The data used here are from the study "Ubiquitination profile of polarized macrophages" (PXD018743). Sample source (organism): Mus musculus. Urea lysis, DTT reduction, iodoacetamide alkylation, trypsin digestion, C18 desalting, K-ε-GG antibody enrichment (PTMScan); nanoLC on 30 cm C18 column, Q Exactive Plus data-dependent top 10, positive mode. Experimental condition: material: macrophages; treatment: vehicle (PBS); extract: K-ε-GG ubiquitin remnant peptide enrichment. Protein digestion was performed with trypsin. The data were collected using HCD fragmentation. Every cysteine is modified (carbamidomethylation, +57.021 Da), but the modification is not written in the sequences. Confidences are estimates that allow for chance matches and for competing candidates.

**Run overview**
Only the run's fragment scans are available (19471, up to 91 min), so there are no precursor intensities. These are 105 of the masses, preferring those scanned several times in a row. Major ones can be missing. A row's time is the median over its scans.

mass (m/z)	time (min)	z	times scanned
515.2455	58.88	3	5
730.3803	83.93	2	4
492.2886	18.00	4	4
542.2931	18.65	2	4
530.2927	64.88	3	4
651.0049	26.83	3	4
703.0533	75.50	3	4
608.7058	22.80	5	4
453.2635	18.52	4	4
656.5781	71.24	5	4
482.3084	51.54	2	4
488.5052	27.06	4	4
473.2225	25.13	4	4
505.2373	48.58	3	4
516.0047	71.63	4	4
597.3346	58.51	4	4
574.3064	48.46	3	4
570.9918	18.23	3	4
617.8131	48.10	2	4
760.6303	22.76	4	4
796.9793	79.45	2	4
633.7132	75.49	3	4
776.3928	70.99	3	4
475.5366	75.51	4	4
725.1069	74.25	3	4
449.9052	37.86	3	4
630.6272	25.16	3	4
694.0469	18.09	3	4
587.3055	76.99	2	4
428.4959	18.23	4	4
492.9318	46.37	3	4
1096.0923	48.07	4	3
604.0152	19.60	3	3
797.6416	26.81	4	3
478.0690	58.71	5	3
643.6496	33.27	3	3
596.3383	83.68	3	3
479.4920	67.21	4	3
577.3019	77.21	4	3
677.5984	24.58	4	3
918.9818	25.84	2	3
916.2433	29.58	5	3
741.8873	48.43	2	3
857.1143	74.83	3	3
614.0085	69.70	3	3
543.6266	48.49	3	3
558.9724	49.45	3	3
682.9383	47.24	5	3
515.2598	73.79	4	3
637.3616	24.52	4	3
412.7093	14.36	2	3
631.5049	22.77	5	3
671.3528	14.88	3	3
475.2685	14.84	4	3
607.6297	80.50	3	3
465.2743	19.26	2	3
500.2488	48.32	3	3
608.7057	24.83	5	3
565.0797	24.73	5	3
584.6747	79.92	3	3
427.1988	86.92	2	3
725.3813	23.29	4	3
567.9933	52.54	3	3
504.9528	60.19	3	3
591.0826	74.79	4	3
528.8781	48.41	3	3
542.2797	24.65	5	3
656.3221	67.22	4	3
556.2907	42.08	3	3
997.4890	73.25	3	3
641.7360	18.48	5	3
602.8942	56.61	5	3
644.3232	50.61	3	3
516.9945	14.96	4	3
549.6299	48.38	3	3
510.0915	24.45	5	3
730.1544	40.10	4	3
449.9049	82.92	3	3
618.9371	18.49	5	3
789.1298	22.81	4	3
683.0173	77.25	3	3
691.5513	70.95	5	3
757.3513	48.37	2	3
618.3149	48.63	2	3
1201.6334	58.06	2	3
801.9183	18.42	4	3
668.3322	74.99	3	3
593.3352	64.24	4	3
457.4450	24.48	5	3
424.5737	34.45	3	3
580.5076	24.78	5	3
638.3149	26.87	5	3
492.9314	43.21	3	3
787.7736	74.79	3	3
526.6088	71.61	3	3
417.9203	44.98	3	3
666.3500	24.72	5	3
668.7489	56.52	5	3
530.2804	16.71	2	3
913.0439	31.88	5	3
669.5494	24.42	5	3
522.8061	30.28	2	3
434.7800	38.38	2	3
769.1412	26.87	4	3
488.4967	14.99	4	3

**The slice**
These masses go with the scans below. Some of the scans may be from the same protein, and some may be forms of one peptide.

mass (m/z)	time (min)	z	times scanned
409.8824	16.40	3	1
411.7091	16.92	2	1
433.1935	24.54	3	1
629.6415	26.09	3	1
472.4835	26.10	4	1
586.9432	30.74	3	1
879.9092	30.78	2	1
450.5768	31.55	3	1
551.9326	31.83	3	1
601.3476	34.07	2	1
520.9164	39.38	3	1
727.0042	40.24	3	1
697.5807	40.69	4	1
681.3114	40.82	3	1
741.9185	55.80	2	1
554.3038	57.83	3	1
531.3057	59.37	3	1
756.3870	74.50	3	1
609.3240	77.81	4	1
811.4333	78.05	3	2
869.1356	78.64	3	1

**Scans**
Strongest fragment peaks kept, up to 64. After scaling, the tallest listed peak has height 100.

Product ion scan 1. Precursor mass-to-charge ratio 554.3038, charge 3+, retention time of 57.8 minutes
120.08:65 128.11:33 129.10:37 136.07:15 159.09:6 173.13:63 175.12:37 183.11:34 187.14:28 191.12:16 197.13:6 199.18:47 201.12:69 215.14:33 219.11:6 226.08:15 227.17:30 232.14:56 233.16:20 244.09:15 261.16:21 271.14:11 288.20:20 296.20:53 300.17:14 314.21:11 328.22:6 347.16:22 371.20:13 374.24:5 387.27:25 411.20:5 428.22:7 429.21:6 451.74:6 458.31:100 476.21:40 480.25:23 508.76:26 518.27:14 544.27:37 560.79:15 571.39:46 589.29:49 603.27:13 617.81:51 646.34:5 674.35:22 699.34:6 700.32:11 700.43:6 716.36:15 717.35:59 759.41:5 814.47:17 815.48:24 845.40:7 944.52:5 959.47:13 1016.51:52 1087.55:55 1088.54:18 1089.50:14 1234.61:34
Interpretation: GK[GG]ESSIENEIAVLR selected as M+2
P(correct): 0.90
From: Calcium/calmodulin-dependent protein kinase type 1D (Camk1d, Q8BW96)
Annotated peaks: 175.12 -> y1, 288.20 -> y2, 300.17 -> b2, 387.27 -> y3, 411.20 -> b3-H2O, 429.21 -> b3, 458.31 -> y4, 571.39 -> y5, 603.27 -> b5, 700.43 -> y6, 716.36 -> b6, 814.47 -> y7, 815.48 -> y7 M+1, 845.40 -> b7

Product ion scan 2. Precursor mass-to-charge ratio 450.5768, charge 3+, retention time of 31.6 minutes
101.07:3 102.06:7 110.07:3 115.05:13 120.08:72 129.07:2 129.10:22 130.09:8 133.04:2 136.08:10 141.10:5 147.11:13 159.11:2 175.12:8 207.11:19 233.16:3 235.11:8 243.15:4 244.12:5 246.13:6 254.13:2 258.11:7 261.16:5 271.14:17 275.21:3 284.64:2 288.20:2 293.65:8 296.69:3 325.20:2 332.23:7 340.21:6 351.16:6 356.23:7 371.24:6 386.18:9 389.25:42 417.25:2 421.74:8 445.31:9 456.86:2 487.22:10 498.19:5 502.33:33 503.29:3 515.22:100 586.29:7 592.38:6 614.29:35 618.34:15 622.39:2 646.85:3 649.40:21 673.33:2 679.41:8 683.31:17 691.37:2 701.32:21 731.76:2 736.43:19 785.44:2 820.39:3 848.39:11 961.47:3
Interpretation: NRDEVSFIK[GG]K
P(correct): 0.99
From: U11/U12 small nuclear ribonucleoprotein 25 kDa protein (Snrnp25, Q8VIK1)
Annotated peaks: 102.06 -> imm E, 120.08 -> imm F, 129.10 -> y1-H2O, 130.09 -> y1-NH3, 147.11 -> y1, 207.11 -> SF-CO internal, 233.16 -> FI-CO internal, 235.11 -> SF internal, 254.13 -> b2-NH3, 258.11 -> b4++, 261.16 -> FI internal, 325.20 -> y4++, 351.16 -> b6++, 356.23 -> IK[GG] internal, 371.24 -> y2-H2O, 386.18 -> b3, 389.25 -> y2, 487.22 -> a4, 498.19 -> b4-NH3, 502.33 -> y3, 515.22 -> b4, 586.29 -> a5, 614.29 -> b5, 618.34 -> y9++, 649.40 -> y4, 673.33 -> a6, 683.31 -> b6-H2O, 701.32 -> b6, 736.43 -> y5, 820.39 -> a7, 848.39 -> b7, 961.47 -> b8

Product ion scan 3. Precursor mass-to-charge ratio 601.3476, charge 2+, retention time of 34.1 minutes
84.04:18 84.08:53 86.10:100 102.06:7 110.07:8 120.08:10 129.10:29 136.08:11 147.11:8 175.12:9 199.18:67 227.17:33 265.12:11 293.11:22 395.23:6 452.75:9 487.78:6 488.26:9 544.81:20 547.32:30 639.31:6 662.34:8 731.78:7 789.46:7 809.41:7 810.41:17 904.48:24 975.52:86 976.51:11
Interpretation: ILADK[GG]SLATR
P(correct): 0.99
From: 26S proteasome non-ATPase regulatory subunit 10 (Psmd10, Q9Z2X2)
Annotated peaks: 86.10 -> imm L/I, 175.12 -> y1, 199.18 -> a2, 227.17 -> b2, 395.23 -> y6++, 452.75 -> y7++, 488.26 -> y8++, 544.81 -> y9++, 547.32 -> y5, 789.46 -> y6, 904.48 -> y7, 975.52 -> y8

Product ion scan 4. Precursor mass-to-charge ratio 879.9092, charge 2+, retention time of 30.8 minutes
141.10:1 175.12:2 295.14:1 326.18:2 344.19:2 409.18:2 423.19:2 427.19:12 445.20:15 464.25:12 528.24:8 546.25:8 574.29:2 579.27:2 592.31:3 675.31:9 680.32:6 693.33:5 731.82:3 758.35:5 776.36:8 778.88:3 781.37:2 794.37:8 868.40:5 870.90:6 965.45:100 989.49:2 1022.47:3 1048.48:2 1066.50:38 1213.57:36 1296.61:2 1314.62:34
Interpretation: DSK[GG]TFTPSTTDTSTR
P(correct): 0.99
From: C5a anaphylatoxin chemotactic receptor 1 (C5ar1, P30993)
Annotated peaks: 175.12 -> y1, 326.18 -> K[GG]T-H2O internal, 344.19 -> K[GG]T internal, 427.19 -> b3-H2O, 445.20 -> b3, 464.25 -> y4, 528.24 -> b4-H2O, 546.25 -> b4, 579.27 -> y5, 592.31 -> K[GG]TFT internal, 675.31 -> b5-H2O, 680.32 -> y6, 693.33 -> b5, 776.36 -> b6-H2O, 778.88 -> y13++, 781.37 -> y7, 794.37 -> b6, 868.40 -> y8, 870.90 -> precursor-H2O++, 965.45 -> y9, 1048.48 -> y10-H2O, 1066.50 -> y10, 1213.57 -> y11, 1296.61 -> y12-H2O, 1314.62 -> y12

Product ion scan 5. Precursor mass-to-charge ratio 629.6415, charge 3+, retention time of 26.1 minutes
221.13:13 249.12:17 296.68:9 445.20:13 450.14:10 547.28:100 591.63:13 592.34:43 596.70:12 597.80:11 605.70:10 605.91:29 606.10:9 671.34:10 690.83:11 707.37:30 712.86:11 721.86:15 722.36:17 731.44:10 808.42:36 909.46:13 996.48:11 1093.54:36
Compared with scan 4, the neutral mass is about 128.10 Da heavier. The peaks in common include that scan's b3. Shifted by that mass: that scan's y4 to 592.34 (y5 here), y5 to 707.37 (y6 here), y6 to 808.42 (y7 here), y7 to 909.46 (y8 here), y8 to 996.48 (y9 here).
Interpretation: DSK[GG]TFTPSTTDTSTRK
P(correct): 0.99
From: C5a anaphylatoxin chemotactic receptor 1 (C5ar1, P30993)
Annotated peaks: 221.13 -> TF-CO internal, 249.12 -> TF internal, 296.68 -> y5++, 445.20 -> b3, 547.28 -> y10++, 592.34 -> y5, 597.80 -> y11++, 671.34 -> y12++, 707.37 -> y6, 712.86 -> y13-H2O++, 721.86 -> y13++, 722.36 -> y13++ M+1, 808.42 -> y7, 909.46 -> y8, 996.48 -> y9, 1093.54 -> y10

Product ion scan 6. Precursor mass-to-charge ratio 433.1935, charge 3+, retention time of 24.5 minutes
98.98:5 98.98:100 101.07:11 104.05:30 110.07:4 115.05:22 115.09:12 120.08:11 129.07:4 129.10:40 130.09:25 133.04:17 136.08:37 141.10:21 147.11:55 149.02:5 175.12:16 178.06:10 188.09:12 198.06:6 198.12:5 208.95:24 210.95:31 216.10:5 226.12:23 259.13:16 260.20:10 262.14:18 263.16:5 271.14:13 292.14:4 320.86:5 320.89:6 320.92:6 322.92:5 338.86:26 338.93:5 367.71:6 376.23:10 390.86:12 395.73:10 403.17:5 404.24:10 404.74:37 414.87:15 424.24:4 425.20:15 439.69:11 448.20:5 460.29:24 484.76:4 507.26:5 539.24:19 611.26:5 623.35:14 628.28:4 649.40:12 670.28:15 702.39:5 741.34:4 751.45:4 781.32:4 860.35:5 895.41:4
Interpretation: CK[GG]PQMNYDK
P(correct): 0.99
From: ETS translocation variant 3 (Etv3, Q8R4Z4) (or a close relative)
Annotated peaks: 101.07 -> imm Q, 104.05 -> imm M, 129.10 -> y1-H2O, 130.09 -> y1-NH3, 133.04 -> a1, 136.08 -> imm Y, 147.11 -> y1, 262.14 -> y2, 403.17 -> b2, 425.20 -> y3, 439.69 -> y7-NH3++, 448.20 -> y7++, 539.24 -> y4, 611.26 -> b4-NH3, 628.28 -> b4, 670.28 -> y5, 781.32 -> y6-NH3

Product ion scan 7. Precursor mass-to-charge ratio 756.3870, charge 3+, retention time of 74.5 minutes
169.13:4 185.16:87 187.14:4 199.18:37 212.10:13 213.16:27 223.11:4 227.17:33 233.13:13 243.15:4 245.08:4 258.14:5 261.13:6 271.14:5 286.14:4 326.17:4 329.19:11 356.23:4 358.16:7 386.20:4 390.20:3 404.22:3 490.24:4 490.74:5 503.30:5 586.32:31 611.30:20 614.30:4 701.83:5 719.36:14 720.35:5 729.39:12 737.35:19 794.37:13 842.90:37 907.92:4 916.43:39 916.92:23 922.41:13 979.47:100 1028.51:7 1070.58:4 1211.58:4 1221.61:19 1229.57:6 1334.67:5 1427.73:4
Interpretation: LVEDLESFLK[GG]PYSVEEQK
P(correct): 0.90
From: Sodium/potassium-transporting ATPase subunit beta-3 (Atp1b3, P97370)
Annotated peaks: 185.16 -> a2, 213.16 -> b2, 245.08 -> ED internal, 258.14 -> y2-NH3, 356.23 -> LK[GG] internal, 358.16 -> EDL internal, 386.20 -> y3-H2O, 404.22 -> y3, 490.24 -> y8++, 490.74 -> y8++ M+1, 503.30 -> FLK[GG] internal, 611.30 -> y9++, 719.36 -> y6, 979.47 -> y8, 1221.61 -> y9, 1334.67 -> y10

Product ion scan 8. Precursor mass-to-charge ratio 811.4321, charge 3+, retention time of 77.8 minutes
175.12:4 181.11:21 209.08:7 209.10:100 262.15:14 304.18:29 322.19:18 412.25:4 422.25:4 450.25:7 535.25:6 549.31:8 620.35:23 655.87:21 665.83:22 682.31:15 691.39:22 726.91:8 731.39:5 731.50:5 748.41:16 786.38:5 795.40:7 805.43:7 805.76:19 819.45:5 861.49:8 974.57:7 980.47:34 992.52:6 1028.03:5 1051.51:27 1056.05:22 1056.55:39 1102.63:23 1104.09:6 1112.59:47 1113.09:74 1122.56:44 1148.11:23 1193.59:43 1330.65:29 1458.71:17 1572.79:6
Interpretation: HALGAVAQLLQHAAAGQIFSGESR
P(correct): 0.99
From: IQ motif containing GTPase activating protein 3 (Iqgap3, F8VQ29)
Annotated peaks: 175.12 -> y1, 181.11 -> a2, 209.10 -> b2, 262.15 -> y2, 304.18 -> b3-H2O, 322.19 -> b3, 412.25 -> VAQL internal, 422.25 -> b9-H2O++, 450.25 -> b5, 535.25 -> y5, 549.31 -> b6, 620.35 -> b7, 655.87 -> b13++, 665.83 -> y13++, 682.31 -> y6, 691.39 -> b14++, 726.91 -> b15++, 731.39 -> b8-NH3, 748.41 -> b8, 795.40 -> y7, 805.43 -> precursor-H2O+++, 805.76 -> precursor-NH3+++, 819.45 -> b17++, 861.49 -> b9, 974.57 -> b10, 980.47 -> y9, 1051.51 -> y10, 1056.05 -> y21++, 1056.55 -> y21++ M+1, 1102.63 -> b11, 1104.09 -> y22-NH3++, 1112.59 -> y22++, 1113.09 -> y22++ M+1, 1122.56 -> y11, 1148.11 -> y23++, 1193.59 -> y12, 1330.65 -> y13, 1458.71 -> y14

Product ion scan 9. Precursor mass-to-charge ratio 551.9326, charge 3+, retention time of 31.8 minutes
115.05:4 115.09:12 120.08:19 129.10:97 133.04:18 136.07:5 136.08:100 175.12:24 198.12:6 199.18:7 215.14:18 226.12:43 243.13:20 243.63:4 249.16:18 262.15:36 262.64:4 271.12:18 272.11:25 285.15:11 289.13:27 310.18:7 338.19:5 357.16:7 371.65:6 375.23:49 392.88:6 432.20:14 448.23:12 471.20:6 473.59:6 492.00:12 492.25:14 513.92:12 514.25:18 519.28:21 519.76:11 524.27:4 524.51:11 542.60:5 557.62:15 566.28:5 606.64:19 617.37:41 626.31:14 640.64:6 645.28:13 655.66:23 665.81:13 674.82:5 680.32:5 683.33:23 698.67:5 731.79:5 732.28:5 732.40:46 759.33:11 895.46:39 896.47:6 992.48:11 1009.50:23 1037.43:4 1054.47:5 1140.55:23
Interpretation: CKPQMNYDK[GG]LSR
P(correct): 0.95
From: ETS translocation variant 3 (Etv3, Q8R4Z4) (or a close relative)
Annotated peaks: 133.04 -> a1, 136.07 -> b2-H2O++, 136.08 -> imm Y, 175.12 -> y1, 198.12 -> PQ-CO internal, 226.12 -> PQ internal, 262.15 -> y2, 271.12 -> b2-H2O, 272.11 -> b2-NH3, 289.13 -> b2, 357.16 -> PQM internal, 371.65 -> b6-NH3++, 375.23 -> y3, 448.23 -> y6++, 514.25 -> b4, 617.37 -> y4, 645.28 -> b5, 674.82 -> y10-NH3++, 683.33 -> y10++, 732.40 -> y5, 759.33 -> b6, 895.46 -> y6, 992.48 -> y7-NH3, 1009.50 -> y7, 1037.43 -> b8, 1140.55 -> y8

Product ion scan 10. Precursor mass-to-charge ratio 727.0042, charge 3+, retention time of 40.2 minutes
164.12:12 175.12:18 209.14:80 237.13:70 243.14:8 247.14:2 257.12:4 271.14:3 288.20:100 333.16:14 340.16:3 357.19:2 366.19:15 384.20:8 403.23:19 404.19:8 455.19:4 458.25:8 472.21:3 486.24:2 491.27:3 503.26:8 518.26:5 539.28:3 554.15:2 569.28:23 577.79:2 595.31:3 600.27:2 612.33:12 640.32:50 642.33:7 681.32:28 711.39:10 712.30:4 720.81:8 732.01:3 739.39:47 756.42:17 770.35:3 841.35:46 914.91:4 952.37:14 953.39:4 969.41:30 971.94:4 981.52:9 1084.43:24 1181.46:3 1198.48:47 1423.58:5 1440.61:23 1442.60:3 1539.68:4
Interpretation: HVFGQAVK[GG]NDQCYDDIR
P(correct): 0.99
From: Coronin-1C (Coro1c, Q9WUM4)
Annotated peaks: 175.12 -> y1, 209.14 -> a2, 237.13 -> b2, 247.14 -> VF internal, 257.12 -> GQA internal, 288.20 -> y2, 333.16 -> FGQ internal, 357.19 -> K[GG]N internal, 366.19 -> b3-H2O, 384.20 -> b3, 403.23 -> y3, 404.19 -> FGQA internal, 472.21 -> K[GG]ND internal, 491.27 -> b8++, 518.26 -> y4, 569.28 -> b5, 612.33 -> a6, 640.32 -> b6, 681.32 -> y5, 711.39 -> a7, 712.30 -> y10-NH3++, 720.81 -> y10++, 739.39 -> b7, 841.35 -> y6, 969.41 -> y7, 971.94 -> y15++, 981.52 -> b8, 1084.43 -> y8, 1181.46 -> y9-NH3, 1198.48 -> y9, 1423.58 -> y10-NH3, 1440.61 -> y10, 1539.68 -> y11

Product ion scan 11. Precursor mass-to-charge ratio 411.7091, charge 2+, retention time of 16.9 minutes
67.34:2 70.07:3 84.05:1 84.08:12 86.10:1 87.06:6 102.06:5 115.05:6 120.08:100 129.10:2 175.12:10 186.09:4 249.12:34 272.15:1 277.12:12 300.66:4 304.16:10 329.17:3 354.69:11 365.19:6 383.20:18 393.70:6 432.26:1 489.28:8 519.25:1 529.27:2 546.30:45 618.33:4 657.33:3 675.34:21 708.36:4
Interpretation: FGVQSER
P(correct): 0.75
Other possibilities: FGVQTDR 0.15; FENGISR 0.10
From: Src substrate cortactin (Cttn, Q60598), if the peptide is right
Annotated peaks, assuming the first: 84.05 -> imm E-H2O, 102.06 -> imm E, 120.08 -> imm F, 175.12 -> y1, 300.66 -> y5-H2O++, 304.16 -> b3, 329.17 -> y6-H2O++, 519.25 -> b5, 618.33 -> y5, 657.33 -> y6-H2O, 675.34 -> y6

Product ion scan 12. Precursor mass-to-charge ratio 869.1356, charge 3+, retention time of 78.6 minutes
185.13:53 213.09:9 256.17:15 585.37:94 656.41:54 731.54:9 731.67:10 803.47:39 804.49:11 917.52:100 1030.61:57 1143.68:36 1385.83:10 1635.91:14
Interpretation: IAAETELNQSYK[GG]IINFAPSLLR
P(correct): 0.90
From: Importin-8 (Ipo8, Q7TMY7)
Annotated peaks: 185.13 -> b2, 256.17 -> b3, 585.37 -> y5, 656.41 -> y6, 803.47 -> y7, 917.52 -> y8, 1030.61 -> y9, 1143.68 -> y10, 1385.83 -> y11, 1635.91 -> y13

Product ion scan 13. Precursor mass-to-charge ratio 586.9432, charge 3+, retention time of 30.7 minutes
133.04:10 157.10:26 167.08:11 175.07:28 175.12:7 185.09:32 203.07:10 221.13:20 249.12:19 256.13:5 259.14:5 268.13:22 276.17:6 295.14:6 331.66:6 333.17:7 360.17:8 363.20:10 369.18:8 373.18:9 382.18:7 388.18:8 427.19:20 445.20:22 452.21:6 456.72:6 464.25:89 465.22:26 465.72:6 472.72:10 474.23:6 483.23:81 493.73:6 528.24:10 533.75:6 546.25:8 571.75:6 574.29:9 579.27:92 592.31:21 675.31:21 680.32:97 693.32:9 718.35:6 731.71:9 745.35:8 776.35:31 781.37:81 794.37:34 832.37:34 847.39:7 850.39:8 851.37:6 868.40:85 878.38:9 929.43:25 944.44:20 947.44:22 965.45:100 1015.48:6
The same neutral mass as scan 4, in a different charge state and at about the same time. The peaks in common include that scan's b6, y1, y4, y5, y6, y7, y8 and y9.
Interpretation: DSK[GG]TFTPSTTDTSTR
P(correct): 0.99
From: C5a anaphylatoxin chemotactic receptor 1 (C5ar1, P30993)
Annotated peaks: 157.10 -> PS-CO internal, 167.08 -> PS-H2O internal, 175.07 -> a2, 175.12 -> y1, 185.09 -> PS internal, 203.07 -> b2, 221.13 -> TF-CO internal, 249.12 -> TF internal, 259.14 -> y2-NH3, 276.17 -> y2, 331.66 -> y6-H2O++, 363.20 -> y3, 382.18 -> y7-H2O++, 427.19 -> b3-H2O, 445.20 -> b3, 464.25 -> y4, 474.23 -> y9-H2O++, 483.23 -> y9++, 528.24 -> b4-H2O, 546.25 -> b4, 579.27 -> y5, 592.31 -> K[GG]TFT internal, 675.31 -> b5-H2O, 680.32 -> y6, 693.32 -> b5, 776.35 -> b6-H2O, 781.37 -> y7, 794.37 -> b6, 850.39 -> y8-H2O, 851.37 -> y8-NH3, 868.40 -> y8, 947.44 -> y9-H2O, 965.45 -> y9

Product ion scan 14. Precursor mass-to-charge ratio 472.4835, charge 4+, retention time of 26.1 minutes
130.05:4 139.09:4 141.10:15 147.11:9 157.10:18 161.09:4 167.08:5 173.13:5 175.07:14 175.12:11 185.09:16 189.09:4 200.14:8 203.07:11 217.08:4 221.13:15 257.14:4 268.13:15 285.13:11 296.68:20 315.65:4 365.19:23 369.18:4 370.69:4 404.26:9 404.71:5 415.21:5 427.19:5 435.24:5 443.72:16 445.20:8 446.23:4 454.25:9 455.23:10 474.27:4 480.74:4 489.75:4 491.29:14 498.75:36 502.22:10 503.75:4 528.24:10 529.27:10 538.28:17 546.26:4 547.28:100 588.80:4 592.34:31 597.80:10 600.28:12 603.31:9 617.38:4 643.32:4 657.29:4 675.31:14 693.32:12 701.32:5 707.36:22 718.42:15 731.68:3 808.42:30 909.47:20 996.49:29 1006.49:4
Same neutral mass as scan 5, at another charge and at about the same time. Shared peaks include scan 5's y5, y5++, y6, y7, y8, y9, y10++ and y11++.
Interpretation: DSK[GG]TFTPSTTDTSTRK
P(correct): 0.99
From: C5a anaphylatoxin chemotactic receptor 1 (C5ar1, P30993)
Annotated peaks: 147.11 -> y1, 157.10 -> PS-CO internal, 161.09 -> ST-CO internal, 167.08 -> PS-H2O internal, 175.07 -> a2, 185.09 -> PS internal, 189.09 -> ST internal, 203.07 -> b2, 217.08 -> TD internal, 296.68 -> y5++, 365.19 -> y10+++, 404.26 -> y3, 404.71 -> y7++, 427.19 -> b3-H2O, 445.20 -> b3, 446.23 -> y8-H2O++, 455.23 -> y8++, 474.27 -> y4-NH3, 489.75 -> y9-H2O++, 491.29 -> y4, 498.75 -> y9++, 502.22 -> PSTTD internal, 528.24 -> b4-H2O, 538.28 -> y10-H2O++, 546.26 -> b4, 547.28 -> y10++, 588.80 -> y11-H2O++, 592.34 -> y5, 597.80 -> y11++, 675.31 -> b5-H2O, 693.32 -> b5, 707.36 -> y6, 808.42 -> y7, 909.47 -> y8, 996.49 -> y9

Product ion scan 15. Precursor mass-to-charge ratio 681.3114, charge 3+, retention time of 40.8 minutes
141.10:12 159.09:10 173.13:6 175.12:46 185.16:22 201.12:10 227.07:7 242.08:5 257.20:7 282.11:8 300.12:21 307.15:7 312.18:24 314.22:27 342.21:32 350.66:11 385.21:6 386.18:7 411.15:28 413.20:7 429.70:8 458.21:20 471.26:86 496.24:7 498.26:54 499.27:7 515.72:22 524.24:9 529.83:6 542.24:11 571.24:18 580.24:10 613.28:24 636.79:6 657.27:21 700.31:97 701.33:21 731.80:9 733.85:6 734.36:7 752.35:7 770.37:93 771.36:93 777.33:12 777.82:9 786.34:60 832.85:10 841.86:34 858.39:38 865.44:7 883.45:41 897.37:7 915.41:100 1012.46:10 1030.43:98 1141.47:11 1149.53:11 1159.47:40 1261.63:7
Interpretation: K[GG]VEPSDLEDGSASDWHR
P(correct): 0.99
From: ETS translocation variant 3 (Etv3, Q8R4Z4)
Annotated peaks: 159.09 -> imm W, 175.12 -> y1, 282.11 -> PSD-H2O internal, 300.12 -> PSD internal, 307.15 -> y4++, 312.18 -> y2, 314.22 -> a2, 342.21 -> b2, 350.66 -> y5++, 386.18 -> y6++, 413.20 -> VEPS internal, 429.70 -> y7++, 458.21 -> y8++, 471.26 -> b3, 498.26 -> y3, 515.72 -> y9++, 542.24 -> PSDLE internal, 571.24 -> y10-H2O++, 580.24 -> y10++, 613.28 -> y4, 636.79 -> y11++, 657.27 -> PSDLED internal, 700.31 -> y5, 752.35 -> b6-H2O, 770.37 -> b6, 771.36 -> y6, 777.33 -> y14-H2O++, 777.82 -> y14-NH3++, 786.34 -> y14++, 841.86 -> y15-H2O++, 858.39 -> y7, 865.44 -> b7-H2O, 883.45 -> b7, 915.41 -> y8, 1030.43 -> y9, 1141.47 -> y10-H2O, 1159.47 -> y10

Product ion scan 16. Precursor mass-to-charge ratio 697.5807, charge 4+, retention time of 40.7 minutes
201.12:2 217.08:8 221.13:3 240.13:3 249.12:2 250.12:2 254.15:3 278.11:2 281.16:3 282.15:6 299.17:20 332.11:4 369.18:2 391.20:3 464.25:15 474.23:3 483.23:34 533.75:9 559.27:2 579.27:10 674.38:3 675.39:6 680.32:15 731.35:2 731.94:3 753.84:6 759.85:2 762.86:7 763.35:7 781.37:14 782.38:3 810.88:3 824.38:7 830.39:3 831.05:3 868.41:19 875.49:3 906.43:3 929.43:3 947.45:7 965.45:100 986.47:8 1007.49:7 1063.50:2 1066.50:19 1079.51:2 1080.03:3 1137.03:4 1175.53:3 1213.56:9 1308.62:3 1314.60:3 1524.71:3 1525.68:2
Compared with scan 13, the neutral mass is about 1028.49 Da heavier. Shared peaks include scan 13's y4, y5, y6, y7, y8, y9 and y9++.
Interpretation: NALSEDSVGRDSK[GG]TFTPSTTDTSTR
P(correct): 0.99
From: C5a anaphylatoxin chemotactic receptor 1 (C5ar1, P30993)
Annotated peaks: 201.12 -> LS internal, 217.08 -> SE internal, 221.13 -> TF-CO internal, 249.12 -> TF internal, 281.16 -> b3-H2O, 282.15 -> b3-NH3, 299.17 -> b3, 332.11 -> SED internal, 369.18 -> b4-NH3, 464.25 -> y4, 474.23 -> y9-H2O++, 483.23 -> y9++, 533.75 -> y10++, 579.27 -> y5, 680.32 -> y6, 763.35 -> y7-H2O, 781.37 -> y7, 830.39 -> y22+++, 868.41 -> y8, 947.45 -> y9-H2O, 965.45 -> y9, 986.47 -> y17++, 1066.50 -> y10, 1079.51 -> y19++, 1137.03 -> y20++, 1213.56 -> y11, 1314.60 -> y12

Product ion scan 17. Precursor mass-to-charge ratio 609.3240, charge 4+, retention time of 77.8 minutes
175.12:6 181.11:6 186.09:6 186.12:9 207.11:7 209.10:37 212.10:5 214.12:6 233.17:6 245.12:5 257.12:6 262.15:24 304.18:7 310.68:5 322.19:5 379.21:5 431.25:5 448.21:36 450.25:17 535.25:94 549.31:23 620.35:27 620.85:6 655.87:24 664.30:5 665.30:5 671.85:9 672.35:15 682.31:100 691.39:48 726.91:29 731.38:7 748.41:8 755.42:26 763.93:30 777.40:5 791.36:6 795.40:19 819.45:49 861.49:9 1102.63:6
Interpretation: HALGAVAQLLQHAAAGQIFSGESR selected as M+2
P(correct): 0.98
From: IQ motif containing GTPase activating protein 3 (Iqgap3, F8VQ29)
Annotated peaks: 175.12 -> y1, 181.11 -> a2, 186.09 -> GQ internal, 209.10 -> b2, 214.12 -> AAA internal, 245.12 -> y2-NH3, 257.12 -> AGQ internal, 262.15 -> y2, 304.18 -> b3-H2O, 310.68 -> b7++, 322.19 -> b3, 379.21 -> b4, 431.25 -> b9++, 448.21 -> y4, 450.25 -> b5, 535.25 -> y5, 549.31 -> b6, 620.35 -> b7, 655.87 -> b13++, 664.30 -> y6-H2O, 665.30 -> y6-NH3, 682.31 -> y6, 691.39 -> b14++, 726.91 -> b15++, 731.38 -> b8-NH3, 748.41 -> b8, 755.42 -> b16++, 777.40 -> y7-H2O, 795.40 -> y7, 819.45 -> b17++, 861.49 -> b9, 1102.63 -> b11

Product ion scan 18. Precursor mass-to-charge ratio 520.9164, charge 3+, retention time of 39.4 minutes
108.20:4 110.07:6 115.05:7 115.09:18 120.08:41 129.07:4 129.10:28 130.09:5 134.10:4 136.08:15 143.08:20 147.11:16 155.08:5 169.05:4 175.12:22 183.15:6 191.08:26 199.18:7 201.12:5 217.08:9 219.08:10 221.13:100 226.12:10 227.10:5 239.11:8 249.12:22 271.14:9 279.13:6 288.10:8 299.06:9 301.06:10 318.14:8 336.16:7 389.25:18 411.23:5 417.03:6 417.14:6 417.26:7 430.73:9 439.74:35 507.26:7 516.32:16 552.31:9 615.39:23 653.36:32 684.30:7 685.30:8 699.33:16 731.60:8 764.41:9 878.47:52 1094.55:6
Interpretation: TFSMSEPQTYK[GG]K
P(correct): 0.99
From: Sodium/potassium-transporting ATPase subunit beta-3 (Atp1b3, P97370)
Annotated peaks: 120.08 -> imm F, 129.10 -> y1-H2O, 130.09 -> y1-NH3, 136.08 -> imm Y, 147.11 -> y1, 191.08 -> SM-CO internal, 217.08 -> SE internal, 219.08 -> SM internal, 221.13 -> a2, 226.12 -> PQ internal, 227.10 -> EP internal, 249.12 -> b2, 318.14 -> b3-H2O, 336.16 -> b3, 389.25 -> y2, 430.73 -> y6-H2O++, 439.74 -> y6++, 507.26 -> TYK[GG] internal, 552.31 -> y3, 653.36 -> y4, 764.41 -> y5-NH3, 878.47 -> y6, 1094.55 -> y8

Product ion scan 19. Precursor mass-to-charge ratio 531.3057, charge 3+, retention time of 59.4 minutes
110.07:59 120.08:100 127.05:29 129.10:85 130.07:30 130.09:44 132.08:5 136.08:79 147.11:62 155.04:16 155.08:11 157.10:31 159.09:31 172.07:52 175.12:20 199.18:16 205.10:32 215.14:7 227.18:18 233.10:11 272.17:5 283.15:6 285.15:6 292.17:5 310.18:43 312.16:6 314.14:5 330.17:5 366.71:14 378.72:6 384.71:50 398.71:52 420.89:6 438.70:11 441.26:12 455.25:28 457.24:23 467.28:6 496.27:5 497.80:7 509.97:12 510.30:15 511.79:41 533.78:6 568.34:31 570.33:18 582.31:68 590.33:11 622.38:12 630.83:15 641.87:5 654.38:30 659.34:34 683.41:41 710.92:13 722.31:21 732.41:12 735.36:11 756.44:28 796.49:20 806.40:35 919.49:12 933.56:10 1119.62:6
Interpretation: GNLKM[Oxidation]VHILLFYK
P(correct): 0.99
From: 26S proteasome non-ATPase regulatory subunit 10 (Psmd10, Q9Z2X2)
Annotated peaks: 110.07 -> imm H, 120.08 -> imm F, 129.10 -> y1-H2O, 130.09 -> y1-NH3, 136.08 -> imm Y, 147.11 -> y1, 155.04 -> b2-NH3, 172.07 -> b2, 199.18 -> IL-CO internal, 227.18 -> IL internal, 285.15 -> b3, 292.17 -> y2-H2O, 310.18 -> y2, 398.71 -> b7++, 455.25 -> b8++, 457.24 -> y3, 467.28 -> y7++, 509.97 -> precursor-CH4SO+++, 510.30 -> precursor-CH4SO+++ M+1, 511.79 -> b9++, 568.34 -> b10++, 570.33 -> y4, 590.33 -> y9++, 622.38 -> y10-CH4SO++, 641.87 -> b11++, 654.38 -> y10++, 683.41 -> y5, 710.92 -> y11++, 732.41 -> b7-CH4SO, 796.49 -> y6, 933.56 -> y7

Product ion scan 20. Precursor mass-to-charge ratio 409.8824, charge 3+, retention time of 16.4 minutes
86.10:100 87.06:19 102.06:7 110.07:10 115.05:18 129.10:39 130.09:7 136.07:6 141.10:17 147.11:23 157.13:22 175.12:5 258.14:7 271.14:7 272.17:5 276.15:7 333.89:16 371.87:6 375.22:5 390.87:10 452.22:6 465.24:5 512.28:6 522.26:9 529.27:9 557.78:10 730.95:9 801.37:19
Interpretation: LAK[GG]SSDHVEK
P(correct): 0.99
From: Integrator complex assembly factor BRAT1 (Brat1, Q8C3R1)
Annotated peaks: 86.10 -> imm L/I, 102.06 -> imm E, 110.07 -> imm H, 129.10 -> y1-H2O, 130.09 -> y1-NH3, 147.11 -> y1, 157.13 -> a2, 258.14 -> y2-H2O, 276.15 -> y2, 375.22 -> y3, 512.28 -> y4, 522.26 -> y8++, 557.78 -> y9++, 801.37 -> y7

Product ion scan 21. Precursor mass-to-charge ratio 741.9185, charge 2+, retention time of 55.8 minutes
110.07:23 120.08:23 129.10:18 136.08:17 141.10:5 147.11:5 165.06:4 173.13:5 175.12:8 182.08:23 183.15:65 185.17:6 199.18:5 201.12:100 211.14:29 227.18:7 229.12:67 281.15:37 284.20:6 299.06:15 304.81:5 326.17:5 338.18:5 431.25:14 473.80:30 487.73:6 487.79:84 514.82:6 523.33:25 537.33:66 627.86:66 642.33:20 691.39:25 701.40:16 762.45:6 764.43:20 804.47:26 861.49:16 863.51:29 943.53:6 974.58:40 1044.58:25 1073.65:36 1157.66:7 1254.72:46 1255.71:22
Interpretation: unidentified

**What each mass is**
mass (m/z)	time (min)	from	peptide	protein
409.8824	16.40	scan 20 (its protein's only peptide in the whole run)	LAK[GG]SSDHVEK	Brat1 (rests on one peptide)
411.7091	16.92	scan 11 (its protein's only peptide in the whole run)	FGVQSER (uncertain)	Cttn, if the peptide is right (rests on one peptide)
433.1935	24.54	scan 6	CK[GG]PQMNYDK	Etv3 (or a close relative)
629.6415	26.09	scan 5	DSK[GG]TFTPSTTDTSTRK	C5ar1
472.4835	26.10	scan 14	DSK[GG]TFTPSTTDTSTRK	C5ar1
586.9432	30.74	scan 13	DSK[GG]TFTPSTTDTSTR	C5ar1
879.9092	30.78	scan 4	DSK[GG]TFTPSTTDTSTR	C5ar1
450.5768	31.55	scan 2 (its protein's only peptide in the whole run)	NRDEVSFIK[GG]K	Snrnp25 (rests on one peptide)
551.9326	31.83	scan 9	CKPQMNYDK[GG]LSR	Etv3 (or a close relative)
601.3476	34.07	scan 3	ILADK[GG]SLATR	Psmd10
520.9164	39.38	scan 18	TFSMSEPQTYK[GG]K	Atp1b3
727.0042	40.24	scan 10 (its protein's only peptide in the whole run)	HVFGQAVK[GG]NDQCYDDIR	Coro1c (rests on one peptide)
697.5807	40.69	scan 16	NALSEDSVGRDSK[GG]TFTPSTTDTSTR	C5ar1
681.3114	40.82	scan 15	K[GG]VEPSDLEDGSASDWHR	Etv3
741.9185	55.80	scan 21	unassigned	-
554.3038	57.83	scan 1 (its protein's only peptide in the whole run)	GK[GG]ESSIENEIAVLR selected as M+2	Camk1d (rests on one peptide)
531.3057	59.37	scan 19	GNLKM[Oxidation]VHILLFYK	Psmd10
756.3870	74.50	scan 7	LVEDLESFLK[GG]PYSVEEQK	Atp1b3
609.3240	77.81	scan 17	HALGAVAQLLQHAAAGQIFSGESR selected as M+2	Iqgap3
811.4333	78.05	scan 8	HALGAVAQLLQHAAAGQIFSGESR	Iqgap3
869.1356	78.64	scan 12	IAAETELNQSYK[GG]IINFAPSLLR	Ipo8

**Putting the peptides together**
- Scans 3 and 19: 2 peptides of 26S proteasome non-ATPase regulatory subunit 10 (Psmd10, Q9Z2X2). These scans cover residues 26-35 and 150-162 of its 231 residues.
- Scans 4, 5, 13, 14 and 16: 3 peptides of C5a anaphylatoxin chemotactic receptor 1 (C5ar1, P30993). These scans cover residues 322-347 of its 351 residues.
- Scans 6, 9 and 15: 3 peptides of ETS translocation variant 3 (Etv3, Q8R4Z4). These scans cover residues 81-92 and 188-204 of its 513 residues. 2 of the peptides could also come from a close relative.
- Scans 7 and 18: 2 peptides of Sodium/potassium-transporting ATPase subunit beta-3 (Atp1b3, P97370). These scans cover residues 94-123 of its 278 residues.